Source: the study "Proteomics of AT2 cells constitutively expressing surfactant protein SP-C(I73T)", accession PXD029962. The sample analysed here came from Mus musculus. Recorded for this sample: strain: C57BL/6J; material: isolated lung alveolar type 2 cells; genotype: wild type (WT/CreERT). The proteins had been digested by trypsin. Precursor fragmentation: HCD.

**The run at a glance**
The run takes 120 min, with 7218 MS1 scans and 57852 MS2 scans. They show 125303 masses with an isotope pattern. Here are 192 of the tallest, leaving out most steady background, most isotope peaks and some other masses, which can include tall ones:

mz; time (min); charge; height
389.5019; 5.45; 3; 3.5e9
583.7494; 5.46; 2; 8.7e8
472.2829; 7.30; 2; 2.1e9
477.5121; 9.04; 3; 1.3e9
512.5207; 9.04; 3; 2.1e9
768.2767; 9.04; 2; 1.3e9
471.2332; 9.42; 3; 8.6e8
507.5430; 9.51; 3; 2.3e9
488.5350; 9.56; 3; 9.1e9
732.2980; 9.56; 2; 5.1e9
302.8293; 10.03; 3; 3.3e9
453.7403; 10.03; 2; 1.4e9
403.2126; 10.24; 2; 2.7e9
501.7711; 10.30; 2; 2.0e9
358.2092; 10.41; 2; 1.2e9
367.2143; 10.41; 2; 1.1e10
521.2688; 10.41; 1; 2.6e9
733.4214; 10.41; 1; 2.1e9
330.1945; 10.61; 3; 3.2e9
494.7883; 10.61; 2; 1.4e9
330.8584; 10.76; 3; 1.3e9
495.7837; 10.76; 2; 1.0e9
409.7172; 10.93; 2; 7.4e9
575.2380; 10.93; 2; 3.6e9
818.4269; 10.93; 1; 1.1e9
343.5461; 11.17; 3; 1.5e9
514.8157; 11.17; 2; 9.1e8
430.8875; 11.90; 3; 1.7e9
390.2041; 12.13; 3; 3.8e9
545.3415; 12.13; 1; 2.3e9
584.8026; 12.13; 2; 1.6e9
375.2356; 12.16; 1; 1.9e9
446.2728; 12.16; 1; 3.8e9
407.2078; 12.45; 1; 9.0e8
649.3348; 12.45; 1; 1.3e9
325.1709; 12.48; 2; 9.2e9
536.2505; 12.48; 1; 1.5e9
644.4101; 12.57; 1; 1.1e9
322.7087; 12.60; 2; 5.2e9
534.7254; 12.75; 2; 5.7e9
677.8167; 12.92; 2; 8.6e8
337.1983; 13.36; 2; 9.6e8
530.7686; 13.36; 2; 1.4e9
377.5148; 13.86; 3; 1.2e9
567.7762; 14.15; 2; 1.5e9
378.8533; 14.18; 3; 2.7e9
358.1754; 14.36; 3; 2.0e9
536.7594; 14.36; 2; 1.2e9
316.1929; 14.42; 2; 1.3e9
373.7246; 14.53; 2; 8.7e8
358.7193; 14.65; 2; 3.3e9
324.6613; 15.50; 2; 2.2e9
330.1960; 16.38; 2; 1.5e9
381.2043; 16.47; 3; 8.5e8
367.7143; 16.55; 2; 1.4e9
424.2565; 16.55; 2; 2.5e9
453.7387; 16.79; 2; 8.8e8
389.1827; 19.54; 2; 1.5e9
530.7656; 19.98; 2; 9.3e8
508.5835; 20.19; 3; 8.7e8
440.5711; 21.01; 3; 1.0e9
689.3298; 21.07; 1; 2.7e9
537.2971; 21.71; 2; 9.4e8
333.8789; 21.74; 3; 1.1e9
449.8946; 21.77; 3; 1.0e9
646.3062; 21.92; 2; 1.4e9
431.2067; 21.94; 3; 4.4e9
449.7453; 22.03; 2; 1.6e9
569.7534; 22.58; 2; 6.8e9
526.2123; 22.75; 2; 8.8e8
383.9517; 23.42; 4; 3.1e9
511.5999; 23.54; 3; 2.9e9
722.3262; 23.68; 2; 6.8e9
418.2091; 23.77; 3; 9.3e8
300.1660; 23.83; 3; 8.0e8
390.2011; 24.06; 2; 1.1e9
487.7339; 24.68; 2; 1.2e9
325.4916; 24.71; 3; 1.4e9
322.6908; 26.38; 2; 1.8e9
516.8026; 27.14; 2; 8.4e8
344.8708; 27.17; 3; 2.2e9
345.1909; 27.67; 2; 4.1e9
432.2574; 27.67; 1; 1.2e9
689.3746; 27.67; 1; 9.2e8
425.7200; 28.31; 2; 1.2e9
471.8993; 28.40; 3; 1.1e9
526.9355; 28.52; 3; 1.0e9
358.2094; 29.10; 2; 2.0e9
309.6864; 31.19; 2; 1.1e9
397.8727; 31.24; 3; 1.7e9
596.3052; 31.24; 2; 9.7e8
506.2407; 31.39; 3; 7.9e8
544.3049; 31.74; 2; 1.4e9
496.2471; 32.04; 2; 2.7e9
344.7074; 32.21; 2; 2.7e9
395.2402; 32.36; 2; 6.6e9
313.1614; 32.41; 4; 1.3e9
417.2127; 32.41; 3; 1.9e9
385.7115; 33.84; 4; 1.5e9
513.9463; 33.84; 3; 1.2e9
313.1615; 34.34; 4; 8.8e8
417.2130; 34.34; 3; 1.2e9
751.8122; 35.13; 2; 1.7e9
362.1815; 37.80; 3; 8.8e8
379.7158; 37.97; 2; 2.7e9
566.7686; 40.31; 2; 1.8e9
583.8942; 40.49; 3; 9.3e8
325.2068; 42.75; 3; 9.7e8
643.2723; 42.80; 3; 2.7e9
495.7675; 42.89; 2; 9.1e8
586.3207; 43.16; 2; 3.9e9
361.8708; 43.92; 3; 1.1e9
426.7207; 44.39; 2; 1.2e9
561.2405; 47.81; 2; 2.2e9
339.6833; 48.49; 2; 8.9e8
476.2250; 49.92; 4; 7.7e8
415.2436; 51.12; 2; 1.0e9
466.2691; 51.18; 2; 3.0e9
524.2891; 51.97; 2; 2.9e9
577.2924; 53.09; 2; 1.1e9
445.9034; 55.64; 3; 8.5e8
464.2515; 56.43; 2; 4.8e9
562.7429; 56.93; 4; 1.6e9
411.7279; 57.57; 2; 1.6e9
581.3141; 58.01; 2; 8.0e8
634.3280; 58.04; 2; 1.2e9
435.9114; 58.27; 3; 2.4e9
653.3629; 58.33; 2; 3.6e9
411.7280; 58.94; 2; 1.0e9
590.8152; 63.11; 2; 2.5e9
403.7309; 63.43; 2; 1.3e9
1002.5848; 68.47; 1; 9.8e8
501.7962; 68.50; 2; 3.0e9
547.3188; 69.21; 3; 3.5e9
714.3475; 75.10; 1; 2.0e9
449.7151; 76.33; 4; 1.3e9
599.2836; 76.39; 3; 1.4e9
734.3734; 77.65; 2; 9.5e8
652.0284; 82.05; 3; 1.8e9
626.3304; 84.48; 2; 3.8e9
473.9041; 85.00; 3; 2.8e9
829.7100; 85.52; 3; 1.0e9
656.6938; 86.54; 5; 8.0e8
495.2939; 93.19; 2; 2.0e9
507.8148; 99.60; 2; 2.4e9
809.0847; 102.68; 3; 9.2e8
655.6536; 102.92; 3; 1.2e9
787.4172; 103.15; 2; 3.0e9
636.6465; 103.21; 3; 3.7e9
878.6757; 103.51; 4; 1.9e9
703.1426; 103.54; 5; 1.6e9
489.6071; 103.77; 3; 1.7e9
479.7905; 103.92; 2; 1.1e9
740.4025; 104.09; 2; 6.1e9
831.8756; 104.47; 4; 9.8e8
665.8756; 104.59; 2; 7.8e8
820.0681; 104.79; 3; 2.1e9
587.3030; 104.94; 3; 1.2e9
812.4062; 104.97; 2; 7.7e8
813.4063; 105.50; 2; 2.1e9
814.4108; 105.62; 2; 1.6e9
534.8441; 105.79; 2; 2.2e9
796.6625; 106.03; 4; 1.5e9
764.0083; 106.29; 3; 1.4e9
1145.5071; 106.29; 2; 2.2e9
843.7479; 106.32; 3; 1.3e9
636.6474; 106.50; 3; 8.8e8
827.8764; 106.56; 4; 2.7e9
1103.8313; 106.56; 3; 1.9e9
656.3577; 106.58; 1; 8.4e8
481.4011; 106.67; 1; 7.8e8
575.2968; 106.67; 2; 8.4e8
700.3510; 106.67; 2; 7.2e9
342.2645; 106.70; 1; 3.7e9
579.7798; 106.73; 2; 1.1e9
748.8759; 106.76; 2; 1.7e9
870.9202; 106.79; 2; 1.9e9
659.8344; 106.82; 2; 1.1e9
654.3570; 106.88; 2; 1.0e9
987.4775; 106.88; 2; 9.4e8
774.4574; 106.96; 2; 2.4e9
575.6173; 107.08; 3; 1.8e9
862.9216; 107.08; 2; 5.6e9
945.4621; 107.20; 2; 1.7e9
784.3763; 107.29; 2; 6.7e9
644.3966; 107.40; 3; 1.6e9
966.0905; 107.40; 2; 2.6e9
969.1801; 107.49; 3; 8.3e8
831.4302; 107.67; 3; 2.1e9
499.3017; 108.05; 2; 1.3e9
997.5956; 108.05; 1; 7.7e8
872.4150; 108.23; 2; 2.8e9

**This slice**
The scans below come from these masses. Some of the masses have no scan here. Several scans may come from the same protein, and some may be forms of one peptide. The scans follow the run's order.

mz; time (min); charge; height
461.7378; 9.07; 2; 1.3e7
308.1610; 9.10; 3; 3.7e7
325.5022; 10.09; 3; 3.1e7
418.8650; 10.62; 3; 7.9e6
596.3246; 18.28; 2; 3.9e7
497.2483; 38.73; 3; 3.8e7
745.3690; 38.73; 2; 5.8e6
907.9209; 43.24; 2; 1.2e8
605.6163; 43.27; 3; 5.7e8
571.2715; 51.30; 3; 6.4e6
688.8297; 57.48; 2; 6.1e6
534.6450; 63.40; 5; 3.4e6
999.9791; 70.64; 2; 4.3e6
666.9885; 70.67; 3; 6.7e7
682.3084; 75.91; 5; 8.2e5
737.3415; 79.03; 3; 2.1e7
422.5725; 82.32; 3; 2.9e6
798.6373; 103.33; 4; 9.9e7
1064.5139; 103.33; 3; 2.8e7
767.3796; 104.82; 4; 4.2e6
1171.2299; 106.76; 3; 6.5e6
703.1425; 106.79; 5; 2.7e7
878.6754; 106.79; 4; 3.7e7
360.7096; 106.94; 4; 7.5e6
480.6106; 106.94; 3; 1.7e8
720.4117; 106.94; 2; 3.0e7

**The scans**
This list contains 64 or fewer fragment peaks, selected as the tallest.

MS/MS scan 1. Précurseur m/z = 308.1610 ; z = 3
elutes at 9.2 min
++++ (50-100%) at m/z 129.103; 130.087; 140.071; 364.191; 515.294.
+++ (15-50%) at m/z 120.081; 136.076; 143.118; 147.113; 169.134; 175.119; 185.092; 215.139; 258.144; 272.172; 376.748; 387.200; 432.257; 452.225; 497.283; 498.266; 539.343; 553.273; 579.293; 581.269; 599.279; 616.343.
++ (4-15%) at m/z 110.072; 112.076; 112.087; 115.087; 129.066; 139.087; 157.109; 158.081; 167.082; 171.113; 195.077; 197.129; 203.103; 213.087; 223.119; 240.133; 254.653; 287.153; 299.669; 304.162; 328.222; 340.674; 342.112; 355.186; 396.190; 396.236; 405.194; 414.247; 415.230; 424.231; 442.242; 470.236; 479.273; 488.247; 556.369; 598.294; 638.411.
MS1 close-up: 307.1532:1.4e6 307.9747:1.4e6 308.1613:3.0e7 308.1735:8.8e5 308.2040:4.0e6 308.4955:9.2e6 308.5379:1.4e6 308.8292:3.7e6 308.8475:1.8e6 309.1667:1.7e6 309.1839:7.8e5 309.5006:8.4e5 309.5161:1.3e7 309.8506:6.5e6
Interpretation: IETM(+15.99)REK
Assignment confidence: confident
Interpreted peaks:
129.103: y1-H2O
515.294: y4-CH4SO
130.087: y1-NH3
147.113: y1
432.257: y3
616.343: y5-CH4SO
215.139: a2
579.293: y4
258.144: y2-H2O
112.087: imm(R-NH3)
396.190: y6-H2O 2+
340.674: y5 2+
415.230: y3-NH3
414.247: y3-H2O
405.194: y6 2+

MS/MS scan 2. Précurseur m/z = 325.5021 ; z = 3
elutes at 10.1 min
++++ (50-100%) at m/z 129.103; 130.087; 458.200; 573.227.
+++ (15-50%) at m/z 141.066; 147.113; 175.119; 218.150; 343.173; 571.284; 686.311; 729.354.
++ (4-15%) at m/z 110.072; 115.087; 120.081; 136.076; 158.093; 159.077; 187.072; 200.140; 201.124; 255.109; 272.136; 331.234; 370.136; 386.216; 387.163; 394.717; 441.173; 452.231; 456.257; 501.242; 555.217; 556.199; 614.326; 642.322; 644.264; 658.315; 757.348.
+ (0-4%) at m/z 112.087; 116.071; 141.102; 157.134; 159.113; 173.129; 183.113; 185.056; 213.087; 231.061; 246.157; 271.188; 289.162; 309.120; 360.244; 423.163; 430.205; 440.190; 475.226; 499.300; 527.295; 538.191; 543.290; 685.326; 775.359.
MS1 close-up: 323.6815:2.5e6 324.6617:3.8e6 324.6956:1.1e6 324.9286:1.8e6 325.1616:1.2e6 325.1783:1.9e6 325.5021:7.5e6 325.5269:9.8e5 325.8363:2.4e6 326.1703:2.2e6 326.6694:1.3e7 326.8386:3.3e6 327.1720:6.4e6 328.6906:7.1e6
Interpretation: ADDRADLAK
Assignment confidence: confident
Interpreted peaks:
129.103: y1-H2O
458.200: b4
130.087: y1-NH3
147.113: y1
218.150: y2
343.173: int. DRA
729.354: a7
757.348: b7
331.234: y3
159.077: a2
387.163: int. DDR
441.173: b4-NH3
394.717: y7 2+
201.124: y2-NH3
456.257: int. RADL
452.231: y8 2+
644.264: b6
187.072: b2
200.140: y2-H2O
112.087: imm(R-NH3)
430.205: a4
440.190: b4-H2O

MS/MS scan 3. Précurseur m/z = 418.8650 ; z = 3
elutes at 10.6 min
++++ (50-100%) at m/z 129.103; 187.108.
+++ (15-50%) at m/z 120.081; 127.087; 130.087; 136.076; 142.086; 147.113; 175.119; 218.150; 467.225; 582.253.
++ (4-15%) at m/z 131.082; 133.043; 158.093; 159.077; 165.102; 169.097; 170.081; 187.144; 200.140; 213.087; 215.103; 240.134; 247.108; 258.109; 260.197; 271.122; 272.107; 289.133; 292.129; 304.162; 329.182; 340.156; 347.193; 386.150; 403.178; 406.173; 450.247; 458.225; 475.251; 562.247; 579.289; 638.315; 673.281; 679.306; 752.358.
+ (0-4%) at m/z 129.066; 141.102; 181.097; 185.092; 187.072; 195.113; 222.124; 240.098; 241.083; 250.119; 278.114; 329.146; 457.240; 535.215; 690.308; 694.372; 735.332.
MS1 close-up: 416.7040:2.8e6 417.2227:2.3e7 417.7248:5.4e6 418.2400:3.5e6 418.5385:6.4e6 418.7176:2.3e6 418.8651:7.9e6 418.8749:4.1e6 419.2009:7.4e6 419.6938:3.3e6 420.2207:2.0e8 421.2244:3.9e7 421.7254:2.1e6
Interpretation: DVC(+57.02)KNYQEAK
Assignment confidence: confident
Interpreted peaks:
187.108: a2
129.103: y1-H2O
136.076: imm(Y)
130.087: y1-NH3
147.113: y1
218.150: y2
133.043: imm(C(cam))
329.182: y3-H2O
752.358: y6
458.225: y4-NH3
638.315: y5
347.193: y3
406.173: int. NYQ
403.178: int. C(+57.02)KN
215.103: b2
200.140: y2-H2O
475.251: y4
535.215: int. NYQE
329.146: int. QEA
457.240: y4-H2O
735.332: y6-NH3

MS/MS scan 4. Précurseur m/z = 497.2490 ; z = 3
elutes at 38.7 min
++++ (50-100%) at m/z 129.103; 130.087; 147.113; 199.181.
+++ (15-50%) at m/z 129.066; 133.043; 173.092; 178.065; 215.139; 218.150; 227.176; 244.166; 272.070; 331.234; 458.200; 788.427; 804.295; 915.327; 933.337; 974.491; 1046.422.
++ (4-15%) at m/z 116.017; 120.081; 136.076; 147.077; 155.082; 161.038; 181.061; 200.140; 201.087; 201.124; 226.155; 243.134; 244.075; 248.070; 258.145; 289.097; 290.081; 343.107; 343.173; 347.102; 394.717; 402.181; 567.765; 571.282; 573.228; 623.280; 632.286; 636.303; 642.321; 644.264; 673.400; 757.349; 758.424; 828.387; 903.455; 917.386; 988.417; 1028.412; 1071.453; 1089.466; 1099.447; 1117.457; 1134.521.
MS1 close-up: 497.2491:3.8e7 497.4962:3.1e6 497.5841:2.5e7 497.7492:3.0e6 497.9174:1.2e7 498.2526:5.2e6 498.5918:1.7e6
Relative to scan 2, the neutral mass is about 515.24 Da heavier. The peaks in common include scan 2's y1, y2, y3 and y7 2+.
Interpretation: LLEC(+57.02)ADDRADLAK
Assignment confidence: confident
Interpreted peaks:
199.181: a2
129.103: y1-H2O
147.113: y1
130.087: y1-NH3
218.150: y2
133.043: imm(C(cam))
458.200: int. ADDR
974.491: y9
331.234: y3
788.427: y7
227.176: b2
1134.521: y10
903.455: y8
567.765: y10 2+
673.400: y6
632.286: y11 2+
200.140: y2-H2O
343.173: int. DRA
201.124: y2-NH3
394.717: y7 2+
347.102: int. C(+57.02)AD
623.280: y11-H2O 2+

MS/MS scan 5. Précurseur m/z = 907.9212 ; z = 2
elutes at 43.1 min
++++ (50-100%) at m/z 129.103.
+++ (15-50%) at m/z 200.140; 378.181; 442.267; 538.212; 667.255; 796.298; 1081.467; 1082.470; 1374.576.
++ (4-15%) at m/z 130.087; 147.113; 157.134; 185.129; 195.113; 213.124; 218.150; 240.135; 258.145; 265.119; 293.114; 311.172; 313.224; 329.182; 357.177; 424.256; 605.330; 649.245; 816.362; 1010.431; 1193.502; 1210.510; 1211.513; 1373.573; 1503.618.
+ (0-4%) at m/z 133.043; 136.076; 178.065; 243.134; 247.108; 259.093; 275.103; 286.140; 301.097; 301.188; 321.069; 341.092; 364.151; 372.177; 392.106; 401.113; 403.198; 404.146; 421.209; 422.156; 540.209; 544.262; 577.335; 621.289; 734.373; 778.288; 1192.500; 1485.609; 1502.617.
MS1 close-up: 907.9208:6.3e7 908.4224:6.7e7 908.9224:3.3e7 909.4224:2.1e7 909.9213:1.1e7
Interpretation: LAKEYEATLEEC(+57.02)C(+57.02)AK
Assignment confidence: confident
Interpreted peaks:
129.103: y1-H2O
442.267: b4
538.212: y4
1082.470: y9 iso1
200.140: y2-H2O
796.298: y6
667.255: y5
1081.467: y9
378.181: y3
1010.431: y8
424.256: b4-H2O
240.135: int. KE-H2O
1210.510: y10
1373.573: y11
157.134: a2
313.224: b3
185.129: b2
258.145: int. KE
218.150: y2
293.114: int. EY
147.113: y1
329.182: int. AKE
311.172: int. AKE-H2O
605.330: b5
649.245: y5-H2O
265.119: int. EY-CO
130.087: y1-NH3
133.043: imm(C(cam))
421.209: int. KEY
778.288: y6-H2O
392.106: int. C(+57.02)C(+57.02)A
275.103: int. EY-H2O
136.076: imm(Y)
243.134: int. LE
1502.617: y12
422.156: int. EYE
404.146: int. EYE-H2O
321.069: int. C(+57.02)C(+57.02)
734.373: b6
364.151: int. YEA
1192.500: y10-H2O
403.198: int. KEY-H2O
577.335: a5
372.177: int. LEE
259.093: int. EE

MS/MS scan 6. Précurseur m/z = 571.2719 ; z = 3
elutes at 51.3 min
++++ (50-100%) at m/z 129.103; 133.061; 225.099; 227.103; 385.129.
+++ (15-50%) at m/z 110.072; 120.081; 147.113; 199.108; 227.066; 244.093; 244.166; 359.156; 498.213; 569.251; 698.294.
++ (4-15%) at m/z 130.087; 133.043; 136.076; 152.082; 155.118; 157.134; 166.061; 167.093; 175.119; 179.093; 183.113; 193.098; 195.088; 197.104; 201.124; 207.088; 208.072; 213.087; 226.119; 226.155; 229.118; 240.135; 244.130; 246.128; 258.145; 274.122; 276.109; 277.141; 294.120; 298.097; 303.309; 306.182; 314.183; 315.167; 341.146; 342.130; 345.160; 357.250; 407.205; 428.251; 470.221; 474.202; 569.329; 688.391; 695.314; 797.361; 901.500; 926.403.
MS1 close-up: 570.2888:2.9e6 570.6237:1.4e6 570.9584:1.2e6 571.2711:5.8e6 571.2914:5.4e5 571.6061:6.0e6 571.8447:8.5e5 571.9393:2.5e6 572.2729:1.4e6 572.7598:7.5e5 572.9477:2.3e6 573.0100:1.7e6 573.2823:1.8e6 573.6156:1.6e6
Interpretation: SHC(+57.02)IAEVEKDAIPEN
Assignment confidence: confident
Interpreted peaks:
225.099: b2
227.103: int. PE
385.129: b3
133.061: y1
199.108: int. PE-CO
359.156: y3
110.072: imm(H)
698.294: b6
244.093: y2-H2O
569.251: b5
498.213: b4
240.135: int. EK-H2O
797.361: b7
197.104: a2
342.130: y3-NH3
246.128: int. C(+57.02)I-CO
315.167: int. KDA
244.130: int. KD
341.146: y3-H2O
926.403: b8
274.122: int. C(+57.02)I
428.251: int. KDAI
474.202: int. C(+57.02)IAE
201.124: int. EV-CO
258.145: int. EK
207.088: b2-H2O
133.043: imm(C(cam))
345.160: int. C(+57.02)IA
298.097: int. HC(+57.02)
229.118: int. EV
470.221: a4

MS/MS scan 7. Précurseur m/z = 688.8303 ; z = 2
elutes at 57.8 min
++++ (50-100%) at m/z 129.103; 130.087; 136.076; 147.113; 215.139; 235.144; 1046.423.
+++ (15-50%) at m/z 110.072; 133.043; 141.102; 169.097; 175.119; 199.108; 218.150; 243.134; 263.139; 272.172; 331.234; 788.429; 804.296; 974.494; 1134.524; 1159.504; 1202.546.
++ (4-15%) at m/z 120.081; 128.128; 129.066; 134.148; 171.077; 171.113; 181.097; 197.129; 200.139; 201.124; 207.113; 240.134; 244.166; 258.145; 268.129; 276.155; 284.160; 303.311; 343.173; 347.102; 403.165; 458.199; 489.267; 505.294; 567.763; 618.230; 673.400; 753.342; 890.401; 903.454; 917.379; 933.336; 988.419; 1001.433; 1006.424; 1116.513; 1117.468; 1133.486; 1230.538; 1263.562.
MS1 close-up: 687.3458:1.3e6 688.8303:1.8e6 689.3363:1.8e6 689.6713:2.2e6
Relative to scan 4, this peptide measures about 113.08 Da lighter. Recurring here: scan 4's y2, y3, y6, y7, y8, y9, y10 and y10 2+.
Interpretation: LEC(+57.02)ADDRADLAK
Assignment confidence: confident
Interpreted peaks:
1046.423: b9
129.103: y1-H2O
147.113: y1
130.087: y1-NH3
215.139: a2
1134.524: y10
243.134: b2
218.150: y2
133.043: imm(C(cam))
788.429: y7
974.494: y9
331.234: y3
1202.546: a11
1159.504: b10
673.400: y6
903.454: y8
1230.538: b11
458.199: int. ADDR
201.124: y2-NH3
347.102: int. C(+57.02)AD
343.173: int. DRA
403.165: b3
1263.562: y11
200.139: y2-H2O
1116.513: y10-H2O
567.763: y10 2+

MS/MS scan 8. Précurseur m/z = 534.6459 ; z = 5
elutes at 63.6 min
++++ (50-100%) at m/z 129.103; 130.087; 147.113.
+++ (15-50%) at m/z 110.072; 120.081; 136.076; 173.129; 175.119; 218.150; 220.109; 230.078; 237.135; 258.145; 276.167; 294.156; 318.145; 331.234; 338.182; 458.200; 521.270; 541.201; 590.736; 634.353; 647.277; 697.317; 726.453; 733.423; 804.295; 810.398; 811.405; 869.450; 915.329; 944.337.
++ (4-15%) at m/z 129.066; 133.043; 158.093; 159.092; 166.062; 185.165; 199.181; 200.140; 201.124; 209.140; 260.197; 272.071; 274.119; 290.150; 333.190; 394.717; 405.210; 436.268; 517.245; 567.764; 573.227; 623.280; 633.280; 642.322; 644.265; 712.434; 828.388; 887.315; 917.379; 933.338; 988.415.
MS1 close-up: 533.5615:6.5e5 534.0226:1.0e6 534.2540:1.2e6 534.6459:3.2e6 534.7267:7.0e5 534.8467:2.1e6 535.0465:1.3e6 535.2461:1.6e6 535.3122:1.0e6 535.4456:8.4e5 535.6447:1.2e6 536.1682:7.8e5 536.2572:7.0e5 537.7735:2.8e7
Interpretation: VHK(+57.02)EC(+57.02)C(+57.02)HGDLLEC(+57.02)ADDRADLAK
Assignment confidence: doubtful
Other contenders: VHKEC(+57.02)C(+57.02)H(+57.02)GDLLEC(+57.02)ADDRADLAK, doubtful
The fragments leave the site open.
Interpreted peaks (best match):
129.103: y1-H2O
147.113: y1
130.087: y1-NH3
590.736: b9 2+
110.072: imm(H)
237.135: b2
458.200: int. ADDR
647.277: b10 2+
218.150: y2
331.234: y3
133.043: imm(C(cam))
567.764: y10 2+
201.124: y2-NH3
209.140: a2
623.280: y11-H2O 2+
200.140: y2-H2O
394.717: y7 2+

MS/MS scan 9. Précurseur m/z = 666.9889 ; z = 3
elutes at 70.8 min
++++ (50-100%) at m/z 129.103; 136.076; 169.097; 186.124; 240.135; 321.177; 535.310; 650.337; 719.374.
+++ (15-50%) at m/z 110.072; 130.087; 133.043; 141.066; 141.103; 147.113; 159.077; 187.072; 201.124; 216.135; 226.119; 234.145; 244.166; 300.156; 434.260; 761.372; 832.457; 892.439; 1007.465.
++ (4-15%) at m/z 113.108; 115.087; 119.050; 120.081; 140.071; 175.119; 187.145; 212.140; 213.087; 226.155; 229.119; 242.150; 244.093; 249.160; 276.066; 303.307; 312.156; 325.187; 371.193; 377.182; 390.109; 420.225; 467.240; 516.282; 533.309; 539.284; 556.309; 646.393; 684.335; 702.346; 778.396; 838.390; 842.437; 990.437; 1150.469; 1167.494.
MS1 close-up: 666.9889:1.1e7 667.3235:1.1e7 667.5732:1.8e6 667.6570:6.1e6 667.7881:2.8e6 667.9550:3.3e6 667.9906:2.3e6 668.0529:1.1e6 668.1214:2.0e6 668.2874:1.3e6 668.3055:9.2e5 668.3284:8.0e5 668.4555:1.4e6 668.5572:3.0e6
Interpretation: ADLAK(+57.02)YIC(+57.02)DNQDTISSK
Assignment confidence: fairly confident
Interpreted peaks:
321.177: y3
129.103: y1-H2O
136.076: imm(Y)
719.374: b6
535.310: y5
650.337: y6
147.113: y1
234.145: y2
133.043: imm(C(cam))
130.087: y1-NH3
187.072: b2
300.156: b3
434.260: y4
159.077: a2
832.457: b7
1007.465: y9
201.124: int. IS
216.135: y2-H2O
761.372: y7-NH3
892.439: y8
371.193: b4
276.066: int. C(+57.02)D
702.346: b6-NH3
390.109: int. C(+57.02)DN
420.225: int. AK(+57.02)Y
778.396: y7
533.309: int. LAK(+57.02)Y
1167.494: y10
244.093: int. QD
556.309: b5
990.437: y9-NH3
229.119: int. DL
539.284: b5-NH3
1150.469: y10-NH3

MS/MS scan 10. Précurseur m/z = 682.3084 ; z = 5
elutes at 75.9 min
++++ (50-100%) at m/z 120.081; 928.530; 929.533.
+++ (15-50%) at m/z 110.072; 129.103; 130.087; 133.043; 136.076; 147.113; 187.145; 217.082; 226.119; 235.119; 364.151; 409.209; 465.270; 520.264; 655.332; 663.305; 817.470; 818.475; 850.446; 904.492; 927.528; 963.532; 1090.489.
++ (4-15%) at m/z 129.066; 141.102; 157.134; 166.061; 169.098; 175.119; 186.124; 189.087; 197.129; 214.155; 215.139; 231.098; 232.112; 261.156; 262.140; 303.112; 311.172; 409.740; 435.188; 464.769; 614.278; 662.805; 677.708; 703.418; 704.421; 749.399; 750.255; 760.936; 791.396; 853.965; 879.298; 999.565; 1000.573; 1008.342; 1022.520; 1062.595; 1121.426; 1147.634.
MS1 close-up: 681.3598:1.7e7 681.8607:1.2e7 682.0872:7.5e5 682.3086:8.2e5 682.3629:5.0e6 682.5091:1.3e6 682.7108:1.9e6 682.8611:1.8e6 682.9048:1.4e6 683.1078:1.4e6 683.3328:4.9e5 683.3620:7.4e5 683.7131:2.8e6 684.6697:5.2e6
Interpretation: LAK(+57.02)EYEATLEEC(+57.02)C(+57.02)AKDDPHAC(+57.02)YSTVFDK
Assignment confidence: doubtful
Other contenders: (+57.02)-LAKEYEATLEEC(+57.02)C(+57.02)AKDDPHAC(+57.02)YSTVFDK, doubtful
The fragments leave the site open.
Interpreted peaks (best match):
120.081: imm(F)
364.151: int. YEA
129.103: y1-H2O
1090.489: y9
136.076: imm(Y)
663.305: y11 2+ iso1
147.113: y1
409.209: y3
133.043: imm(C(cam))
130.087: y1-NH3
110.072: imm(H)
262.140: y2
662.805: y11 2+
791.396: b6
614.278: y10 2+
157.134: a2

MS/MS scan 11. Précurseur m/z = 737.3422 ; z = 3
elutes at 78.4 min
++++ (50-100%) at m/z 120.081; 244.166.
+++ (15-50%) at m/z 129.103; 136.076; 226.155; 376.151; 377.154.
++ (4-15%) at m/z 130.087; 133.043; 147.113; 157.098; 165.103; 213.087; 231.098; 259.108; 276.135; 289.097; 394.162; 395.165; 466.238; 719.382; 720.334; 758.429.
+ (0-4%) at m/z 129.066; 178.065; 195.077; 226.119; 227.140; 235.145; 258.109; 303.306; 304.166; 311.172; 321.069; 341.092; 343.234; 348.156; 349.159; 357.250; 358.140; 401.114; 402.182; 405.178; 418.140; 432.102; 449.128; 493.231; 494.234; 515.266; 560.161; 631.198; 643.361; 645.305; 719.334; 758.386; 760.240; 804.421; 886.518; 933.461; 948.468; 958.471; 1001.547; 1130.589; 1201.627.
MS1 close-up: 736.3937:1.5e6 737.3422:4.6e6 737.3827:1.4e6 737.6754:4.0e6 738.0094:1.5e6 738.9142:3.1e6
Interpretation: GVFQEC(+57.02)C(+57.02)QAEDKGAC(+57.02)LLPK
Assignment confidence: confident
Interpreted peaks:
244.166: y2
120.081: imm(F)
129.103: a2
226.155: y2-H2O
147.113: y1
276.135: int. FQ
289.097: int. C(+57.02)Q
133.043: imm(C(cam))
157.098: b2
130.087: y1-NH3
758.429: y7
357.250: y3
1001.547: y9
449.128: int. C(+57.02)C(+57.02)Q
1201.627: y11
321.069: int. C(+57.02)C(+57.02)
304.166: b3
886.518: y8
129.066: int. GA
418.140: int. QEC(+57.02)
402.182: int. GAC(+57.02)L
227.140: y2-NH3
1130.589: y10
405.178: int. FQE
258.109: int. QE

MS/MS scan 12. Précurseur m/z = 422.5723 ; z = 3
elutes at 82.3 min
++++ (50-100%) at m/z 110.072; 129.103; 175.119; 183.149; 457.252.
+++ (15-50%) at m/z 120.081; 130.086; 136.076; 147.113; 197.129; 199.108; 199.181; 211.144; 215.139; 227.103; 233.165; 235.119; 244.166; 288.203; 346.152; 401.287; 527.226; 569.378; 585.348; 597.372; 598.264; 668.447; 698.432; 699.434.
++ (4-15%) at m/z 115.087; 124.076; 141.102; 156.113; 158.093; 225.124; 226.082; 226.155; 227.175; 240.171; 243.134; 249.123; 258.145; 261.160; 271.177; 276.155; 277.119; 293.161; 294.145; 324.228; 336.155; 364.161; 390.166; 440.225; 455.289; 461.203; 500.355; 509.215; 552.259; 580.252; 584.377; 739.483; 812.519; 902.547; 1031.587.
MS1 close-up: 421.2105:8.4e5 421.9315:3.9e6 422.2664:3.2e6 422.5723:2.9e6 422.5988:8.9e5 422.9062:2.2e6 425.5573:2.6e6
Interpretation: HPEYAVS(-18.01)VLLR
Assignment confidence: fairly confident
Interpreted peaks:
110.072: imm(H)
175.119: y1
401.287: y3
346.152: b3-H2O
136.076: imm(Y)
235.119: b2
288.203: y2
668.447: y6
569.378: y5
527.226: b4
598.264: b5
902.547: y8
390.166: int. PEY
271.177: y2-NH3
739.483: y7
580.252: b5-H2O
509.215: b4-H2O
158.093: y1-NH3
461.203: int. PEYA
364.161: b3
1031.587: y9
500.355: y4

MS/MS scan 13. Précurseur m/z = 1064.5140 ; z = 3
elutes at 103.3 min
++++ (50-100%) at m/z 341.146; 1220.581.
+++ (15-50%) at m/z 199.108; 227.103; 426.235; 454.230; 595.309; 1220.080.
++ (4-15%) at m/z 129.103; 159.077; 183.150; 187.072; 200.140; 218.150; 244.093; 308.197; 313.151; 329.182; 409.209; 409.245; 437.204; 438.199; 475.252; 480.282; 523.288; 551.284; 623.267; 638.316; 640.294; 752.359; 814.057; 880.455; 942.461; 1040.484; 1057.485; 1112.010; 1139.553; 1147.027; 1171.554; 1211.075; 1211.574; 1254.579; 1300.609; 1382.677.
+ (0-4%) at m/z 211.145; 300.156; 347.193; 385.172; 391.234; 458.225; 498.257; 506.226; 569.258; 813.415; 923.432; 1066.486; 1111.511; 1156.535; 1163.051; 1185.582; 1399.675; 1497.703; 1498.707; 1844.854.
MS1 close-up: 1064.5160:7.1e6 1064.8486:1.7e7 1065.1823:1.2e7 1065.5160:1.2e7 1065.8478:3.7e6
Compared with scan 3, the neutral mass is about 1936.95 Da heavier. The peaks in common include that scan's y2, y3, y4, y5 and y6.
Interpretation: DAIPENLPPLTADFAEDKDVC(+57.02)KNYQEAK
Assignment confidence: confident
Interpreted peaks:
341.146: int. PEN
1220.581: b22 2+
227.103: int. PE
1220.080: y21 2+
454.230: int. IPEN
595.309: int. PPLTAD
199.108: int. PE-CO
1211.574: b22-H2O 2+
1057.485: y18-H2O 2+
752.359: y6
1139.553: y9
187.072: b2
1040.484: y8
159.077: a2
1171.554: y20 2+
638.316: y5
308.197: int. LPP
1382.677: y11
200.140: y2-H2O
1254.579: y10
409.245: int. PPLT
475.252: y4
1211.075: y21-H2O 2+
880.455: y7
551.284: int. PENLP
640.294: b6
623.267: b6-NH3
244.093: int. EN
218.150: y2
480.282: int. PPLTA
183.150: int. IP-CO
329.182: y3-H2O
129.103: y1-H2O
1844.854: y15
498.257: int. PLTAD
458.225: y4-NH3
211.145: int. IP
1066.486: y18 2+
1156.535: b21 2+
1498.707: y12 iso1
1163.051: y20-NH3 2+
300.156: b3
347.193: y3
1497.703: y12

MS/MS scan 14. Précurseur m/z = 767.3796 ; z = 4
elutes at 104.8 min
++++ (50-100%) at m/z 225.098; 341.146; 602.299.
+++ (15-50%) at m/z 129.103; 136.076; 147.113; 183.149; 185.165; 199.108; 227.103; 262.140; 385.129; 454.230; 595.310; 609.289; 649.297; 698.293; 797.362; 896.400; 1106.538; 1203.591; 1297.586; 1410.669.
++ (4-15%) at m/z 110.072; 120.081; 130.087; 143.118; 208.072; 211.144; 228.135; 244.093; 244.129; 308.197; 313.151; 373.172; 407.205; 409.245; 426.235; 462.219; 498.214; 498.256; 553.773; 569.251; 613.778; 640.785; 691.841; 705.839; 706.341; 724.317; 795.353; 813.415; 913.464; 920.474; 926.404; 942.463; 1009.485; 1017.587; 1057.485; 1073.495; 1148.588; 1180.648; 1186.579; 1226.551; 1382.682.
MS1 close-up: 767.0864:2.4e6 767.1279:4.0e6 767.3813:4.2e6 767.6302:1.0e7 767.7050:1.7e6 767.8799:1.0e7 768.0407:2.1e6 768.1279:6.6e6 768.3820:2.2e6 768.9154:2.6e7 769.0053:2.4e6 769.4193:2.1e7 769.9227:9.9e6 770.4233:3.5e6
Compared with scan 6, this peptide measures about 1354.70 Da heavier. The peaks in common include that scan's b2, b3, b4, b5, b6, b7 and b8.
Interpretation: SHC(+57.02)IAEVEK(+57.02)DAIPENLPPLTADFAEDK
Assignment confidence: leaning
Interpreted peaks:
341.146: int. PEN
602.299: y11 2+
225.098: b2
1203.591: y11
227.103: int. PE
1106.538: y10
896.400: y8
385.129: b3
649.297: b11 2+
1410.669: b12
262.140: y2
454.230: int. IPEN
1297.586: b11
183.149: int. IP-CO
595.310: int. PPLTAD
609.289: y5
199.108: int. PE-CO
129.103: y1-H2O
698.293: b6
797.362: b7
147.113: y1
613.778: b10 2+
120.081: imm(F)
569.251: b5
795.353: y7
1009.485: y9
553.773: y10 2+
498.214: b4
211.144: int. IP
130.087: y1-NH3
926.404: b8
1382.682: a12
308.197: int. LPP
498.256: int. PLTAD
706.341: b12 2+ iso1
1226.551: b10
462.219: y4
705.839: b12 2+
228.135: int. NL
244.129: y2-H2O
373.172: y3-H2O
724.317: y6
640.785: b11-NH3 2+
110.072: imm(H)
409.245: int. PPLT
244.093: int. EN

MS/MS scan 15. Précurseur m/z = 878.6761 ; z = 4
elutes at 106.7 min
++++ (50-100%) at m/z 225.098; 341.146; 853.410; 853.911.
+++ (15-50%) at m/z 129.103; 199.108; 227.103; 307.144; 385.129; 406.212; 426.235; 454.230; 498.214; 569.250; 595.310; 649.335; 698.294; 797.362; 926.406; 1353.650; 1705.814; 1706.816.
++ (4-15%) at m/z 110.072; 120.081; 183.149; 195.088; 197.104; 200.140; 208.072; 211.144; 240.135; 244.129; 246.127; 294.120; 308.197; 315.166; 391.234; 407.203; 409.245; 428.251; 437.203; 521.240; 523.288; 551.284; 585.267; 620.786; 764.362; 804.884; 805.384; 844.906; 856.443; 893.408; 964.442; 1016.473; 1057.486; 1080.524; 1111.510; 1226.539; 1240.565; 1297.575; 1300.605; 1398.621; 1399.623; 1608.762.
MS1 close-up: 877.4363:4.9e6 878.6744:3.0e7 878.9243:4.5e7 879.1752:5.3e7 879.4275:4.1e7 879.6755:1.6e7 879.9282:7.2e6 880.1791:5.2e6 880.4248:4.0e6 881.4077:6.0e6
Compared with scan 6, the neutral mass is about 1799.88 Da heavier. Shared peaks include that scan's b2, b3, b4, b5, b6, b7 and b8.
Interpretation: SHC(+57.02)IAEVEKDAIPENLPPLTADFAEDKDVC(+57.02)K
Assignment confidence: confident
Interpreted peaks:
341.146: int. PEN
225.098: b2
853.911: y15 2+ iso1
853.410: y15 2+
385.129: b3
227.103: int. PE
454.230: int. IPEN
307.144: y2
698.294: b6
797.362: b7
1706.816: y15 iso1
595.310: int. PPLTAD
129.103: y1-H2O
926.406: b8
498.214: b4
1353.650: b12
569.250: b5
199.108: int. PE-CO
1705.814: y15
406.212: y3
649.335: y5
620.786: b11 2+
1240.565: b11
120.081: imm(F)
1111.510: y9
585.267: b10 2+
521.240: y4
805.384: y14 2+ iso1
964.442: y8
308.197: int. LPP
1608.762: y14
197.104: a2
1226.539: y10
428.251: int. KDAI
1297.575: y11
764.362: y6
244.129: int. KD
804.884: y14 2+
1399.623: y12 iso1
551.284: int. PENLP
409.245: int. PPLT
1398.621: y12
183.149: int. IP-CO
110.072: imm(H)
893.408: y7
211.144: int. IP
315.166: int. KDA

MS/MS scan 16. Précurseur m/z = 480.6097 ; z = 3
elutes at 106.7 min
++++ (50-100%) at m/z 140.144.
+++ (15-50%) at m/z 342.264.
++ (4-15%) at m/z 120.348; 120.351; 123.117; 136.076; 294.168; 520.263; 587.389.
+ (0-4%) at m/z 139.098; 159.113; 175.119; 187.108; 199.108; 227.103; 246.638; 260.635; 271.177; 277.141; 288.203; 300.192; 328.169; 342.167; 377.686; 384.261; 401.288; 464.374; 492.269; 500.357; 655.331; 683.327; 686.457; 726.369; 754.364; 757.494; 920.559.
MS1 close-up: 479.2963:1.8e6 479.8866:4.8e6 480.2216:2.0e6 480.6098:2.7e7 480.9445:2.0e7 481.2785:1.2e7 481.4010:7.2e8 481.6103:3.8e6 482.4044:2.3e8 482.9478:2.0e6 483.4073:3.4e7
Relative to scan 12, the neutral mass is about 174.11 Da heavier. Recurring here: scan 12's y1, y2, y3 and y4.
Interpretation: RHPEYAVSVLLR
Assignment confidence: confident
Interpreted peaks:
587.389: y5
520.263: b4
136.076: imm(Y)
294.168: b2
754.364: b6
686.457: y6
260.635: b4 2+
175.119: y1
401.288: y3
726.369: a6
683.327: b5
500.357: y4
342.167: b5 2+
757.494: y7
920.559: y8
271.177: y2-NH3
277.141: b2-NH3
187.108: b3-H2O 2+
384.261: y3-NH3
655.331: a5
288.203: y2
492.269: a4
300.192: int. SVL
377.686: b6 2+

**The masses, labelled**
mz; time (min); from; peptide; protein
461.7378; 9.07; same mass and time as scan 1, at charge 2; IETM(+15.99)REK; ALB of Bos taurus, a contaminant
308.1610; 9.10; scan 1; IETM(+15.99)REK; ALB of Bos taurus, a contaminant
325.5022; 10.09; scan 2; ADDRADLAK; ALB of Bos taurus, a contaminant
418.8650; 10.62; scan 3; DVC(+57.02)KNYQEAK; ALB of Bos taurus, a contaminant
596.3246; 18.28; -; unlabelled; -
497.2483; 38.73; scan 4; LLEC(+57.02)ADDRADLAK; ALB of Bos taurus, a contaminant
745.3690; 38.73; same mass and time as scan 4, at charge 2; LLEC(+57.02)ADDRADLAK; ALB of Bos taurus, a contaminant
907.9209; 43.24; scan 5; LAKEYEATLEEC(+57.02)C(+57.02)AK; ALB of Bos taurus, a contaminant
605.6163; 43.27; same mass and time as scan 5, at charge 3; LAKEYEATLEEC(+57.02)C(+57.02)AK; ALB of Bos taurus, a contaminant
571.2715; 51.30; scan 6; SHC(+57.02)IAEVEKDAIPEN; ALB of Bos taurus, a contaminant
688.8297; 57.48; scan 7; LEC(+57.02)ADDRADLAK; ALB of Bos taurus, a contaminant
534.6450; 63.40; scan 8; VHK(+57.02)EC(+57.02)C(+57.02)HGDLLEC(+57.02)ADDRADLAK (only a guess); ALB of Bos taurus, a contaminant, if the peptide is right
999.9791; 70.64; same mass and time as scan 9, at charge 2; ADLAK(+57.02)YIC(+57.02)DNQDTISSK; ALB of Bos taurus, a contaminant
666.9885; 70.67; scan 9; ADLAK(+57.02)YIC(+57.02)DNQDTISSK; ALB of Bos taurus, a contaminant
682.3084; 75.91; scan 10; LAK(+57.02)EYEATLEEC(+57.02)C(+57.02)AKDDPHAC(+57.02)YSTVFDK (only a guess); ALB of Bos taurus, a contaminant, if the peptide is right
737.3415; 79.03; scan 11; GVFQEC(+57.02)C(+57.02)QAEDKGAC(+57.02)LLPK; ALB of Bos taurus, a contaminant
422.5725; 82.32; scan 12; HPEYAVS(-18.01)VLLR; ALB of Bos taurus, a contaminant
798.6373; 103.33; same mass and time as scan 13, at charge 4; DAIPENLPPLTADFAEDKDVC(+57.02)KNYQEAK; ALB of Bos taurus, a contaminant
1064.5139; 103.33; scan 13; DAIPENLPPLTADFAEDKDVC(+57.02)KNYQEAK; ALB of Bos taurus, a contaminant
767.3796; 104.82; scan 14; SHC(+57.02)IAEVEK(+57.02)DAIPENLPPLTADFAEDK (uncertain); ALB of Bos taurus, a contaminant, if the peptide is right
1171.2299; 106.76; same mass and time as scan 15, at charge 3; SHC(+57.02)IAEVEKDAIPENLPPLTADFAEDKDVC(+57.02)K; ALB of Bos taurus, a contaminant
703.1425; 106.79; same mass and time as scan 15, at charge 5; SHC(+57.02)IAEVEKDAIPENLPPLTADFAEDKDVC(+57.02)K; ALB of Bos taurus, a contaminant
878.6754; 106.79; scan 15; SHC(+57.02)IAEVEKDAIPENLPPLTADFAEDKDVC(+57.02)K; ALB of Bos taurus, a contaminant
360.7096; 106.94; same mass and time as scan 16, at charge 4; RHPEYAVSVLLR; ALB of Bos taurus, a contaminant
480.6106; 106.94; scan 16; RHPEYAVSVLLR; ALB of Bos taurus, a contaminant
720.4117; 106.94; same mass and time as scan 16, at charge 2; RHPEYAVSVLLR; ALB of Bos taurus, a contaminant

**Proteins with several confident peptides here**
- Scans 1, 2, 3, 4, 5, 6, 7, 9, 11, 12, 13, 15 and 16: 13 peptides of Albumin (ALB, P02769, Bos taurus), a common contaminant. These scans cover residues 186-211, 273-297, 310-346 and 360-386 of its 607 residues. Scans 8, 10 and 14 may belong here too.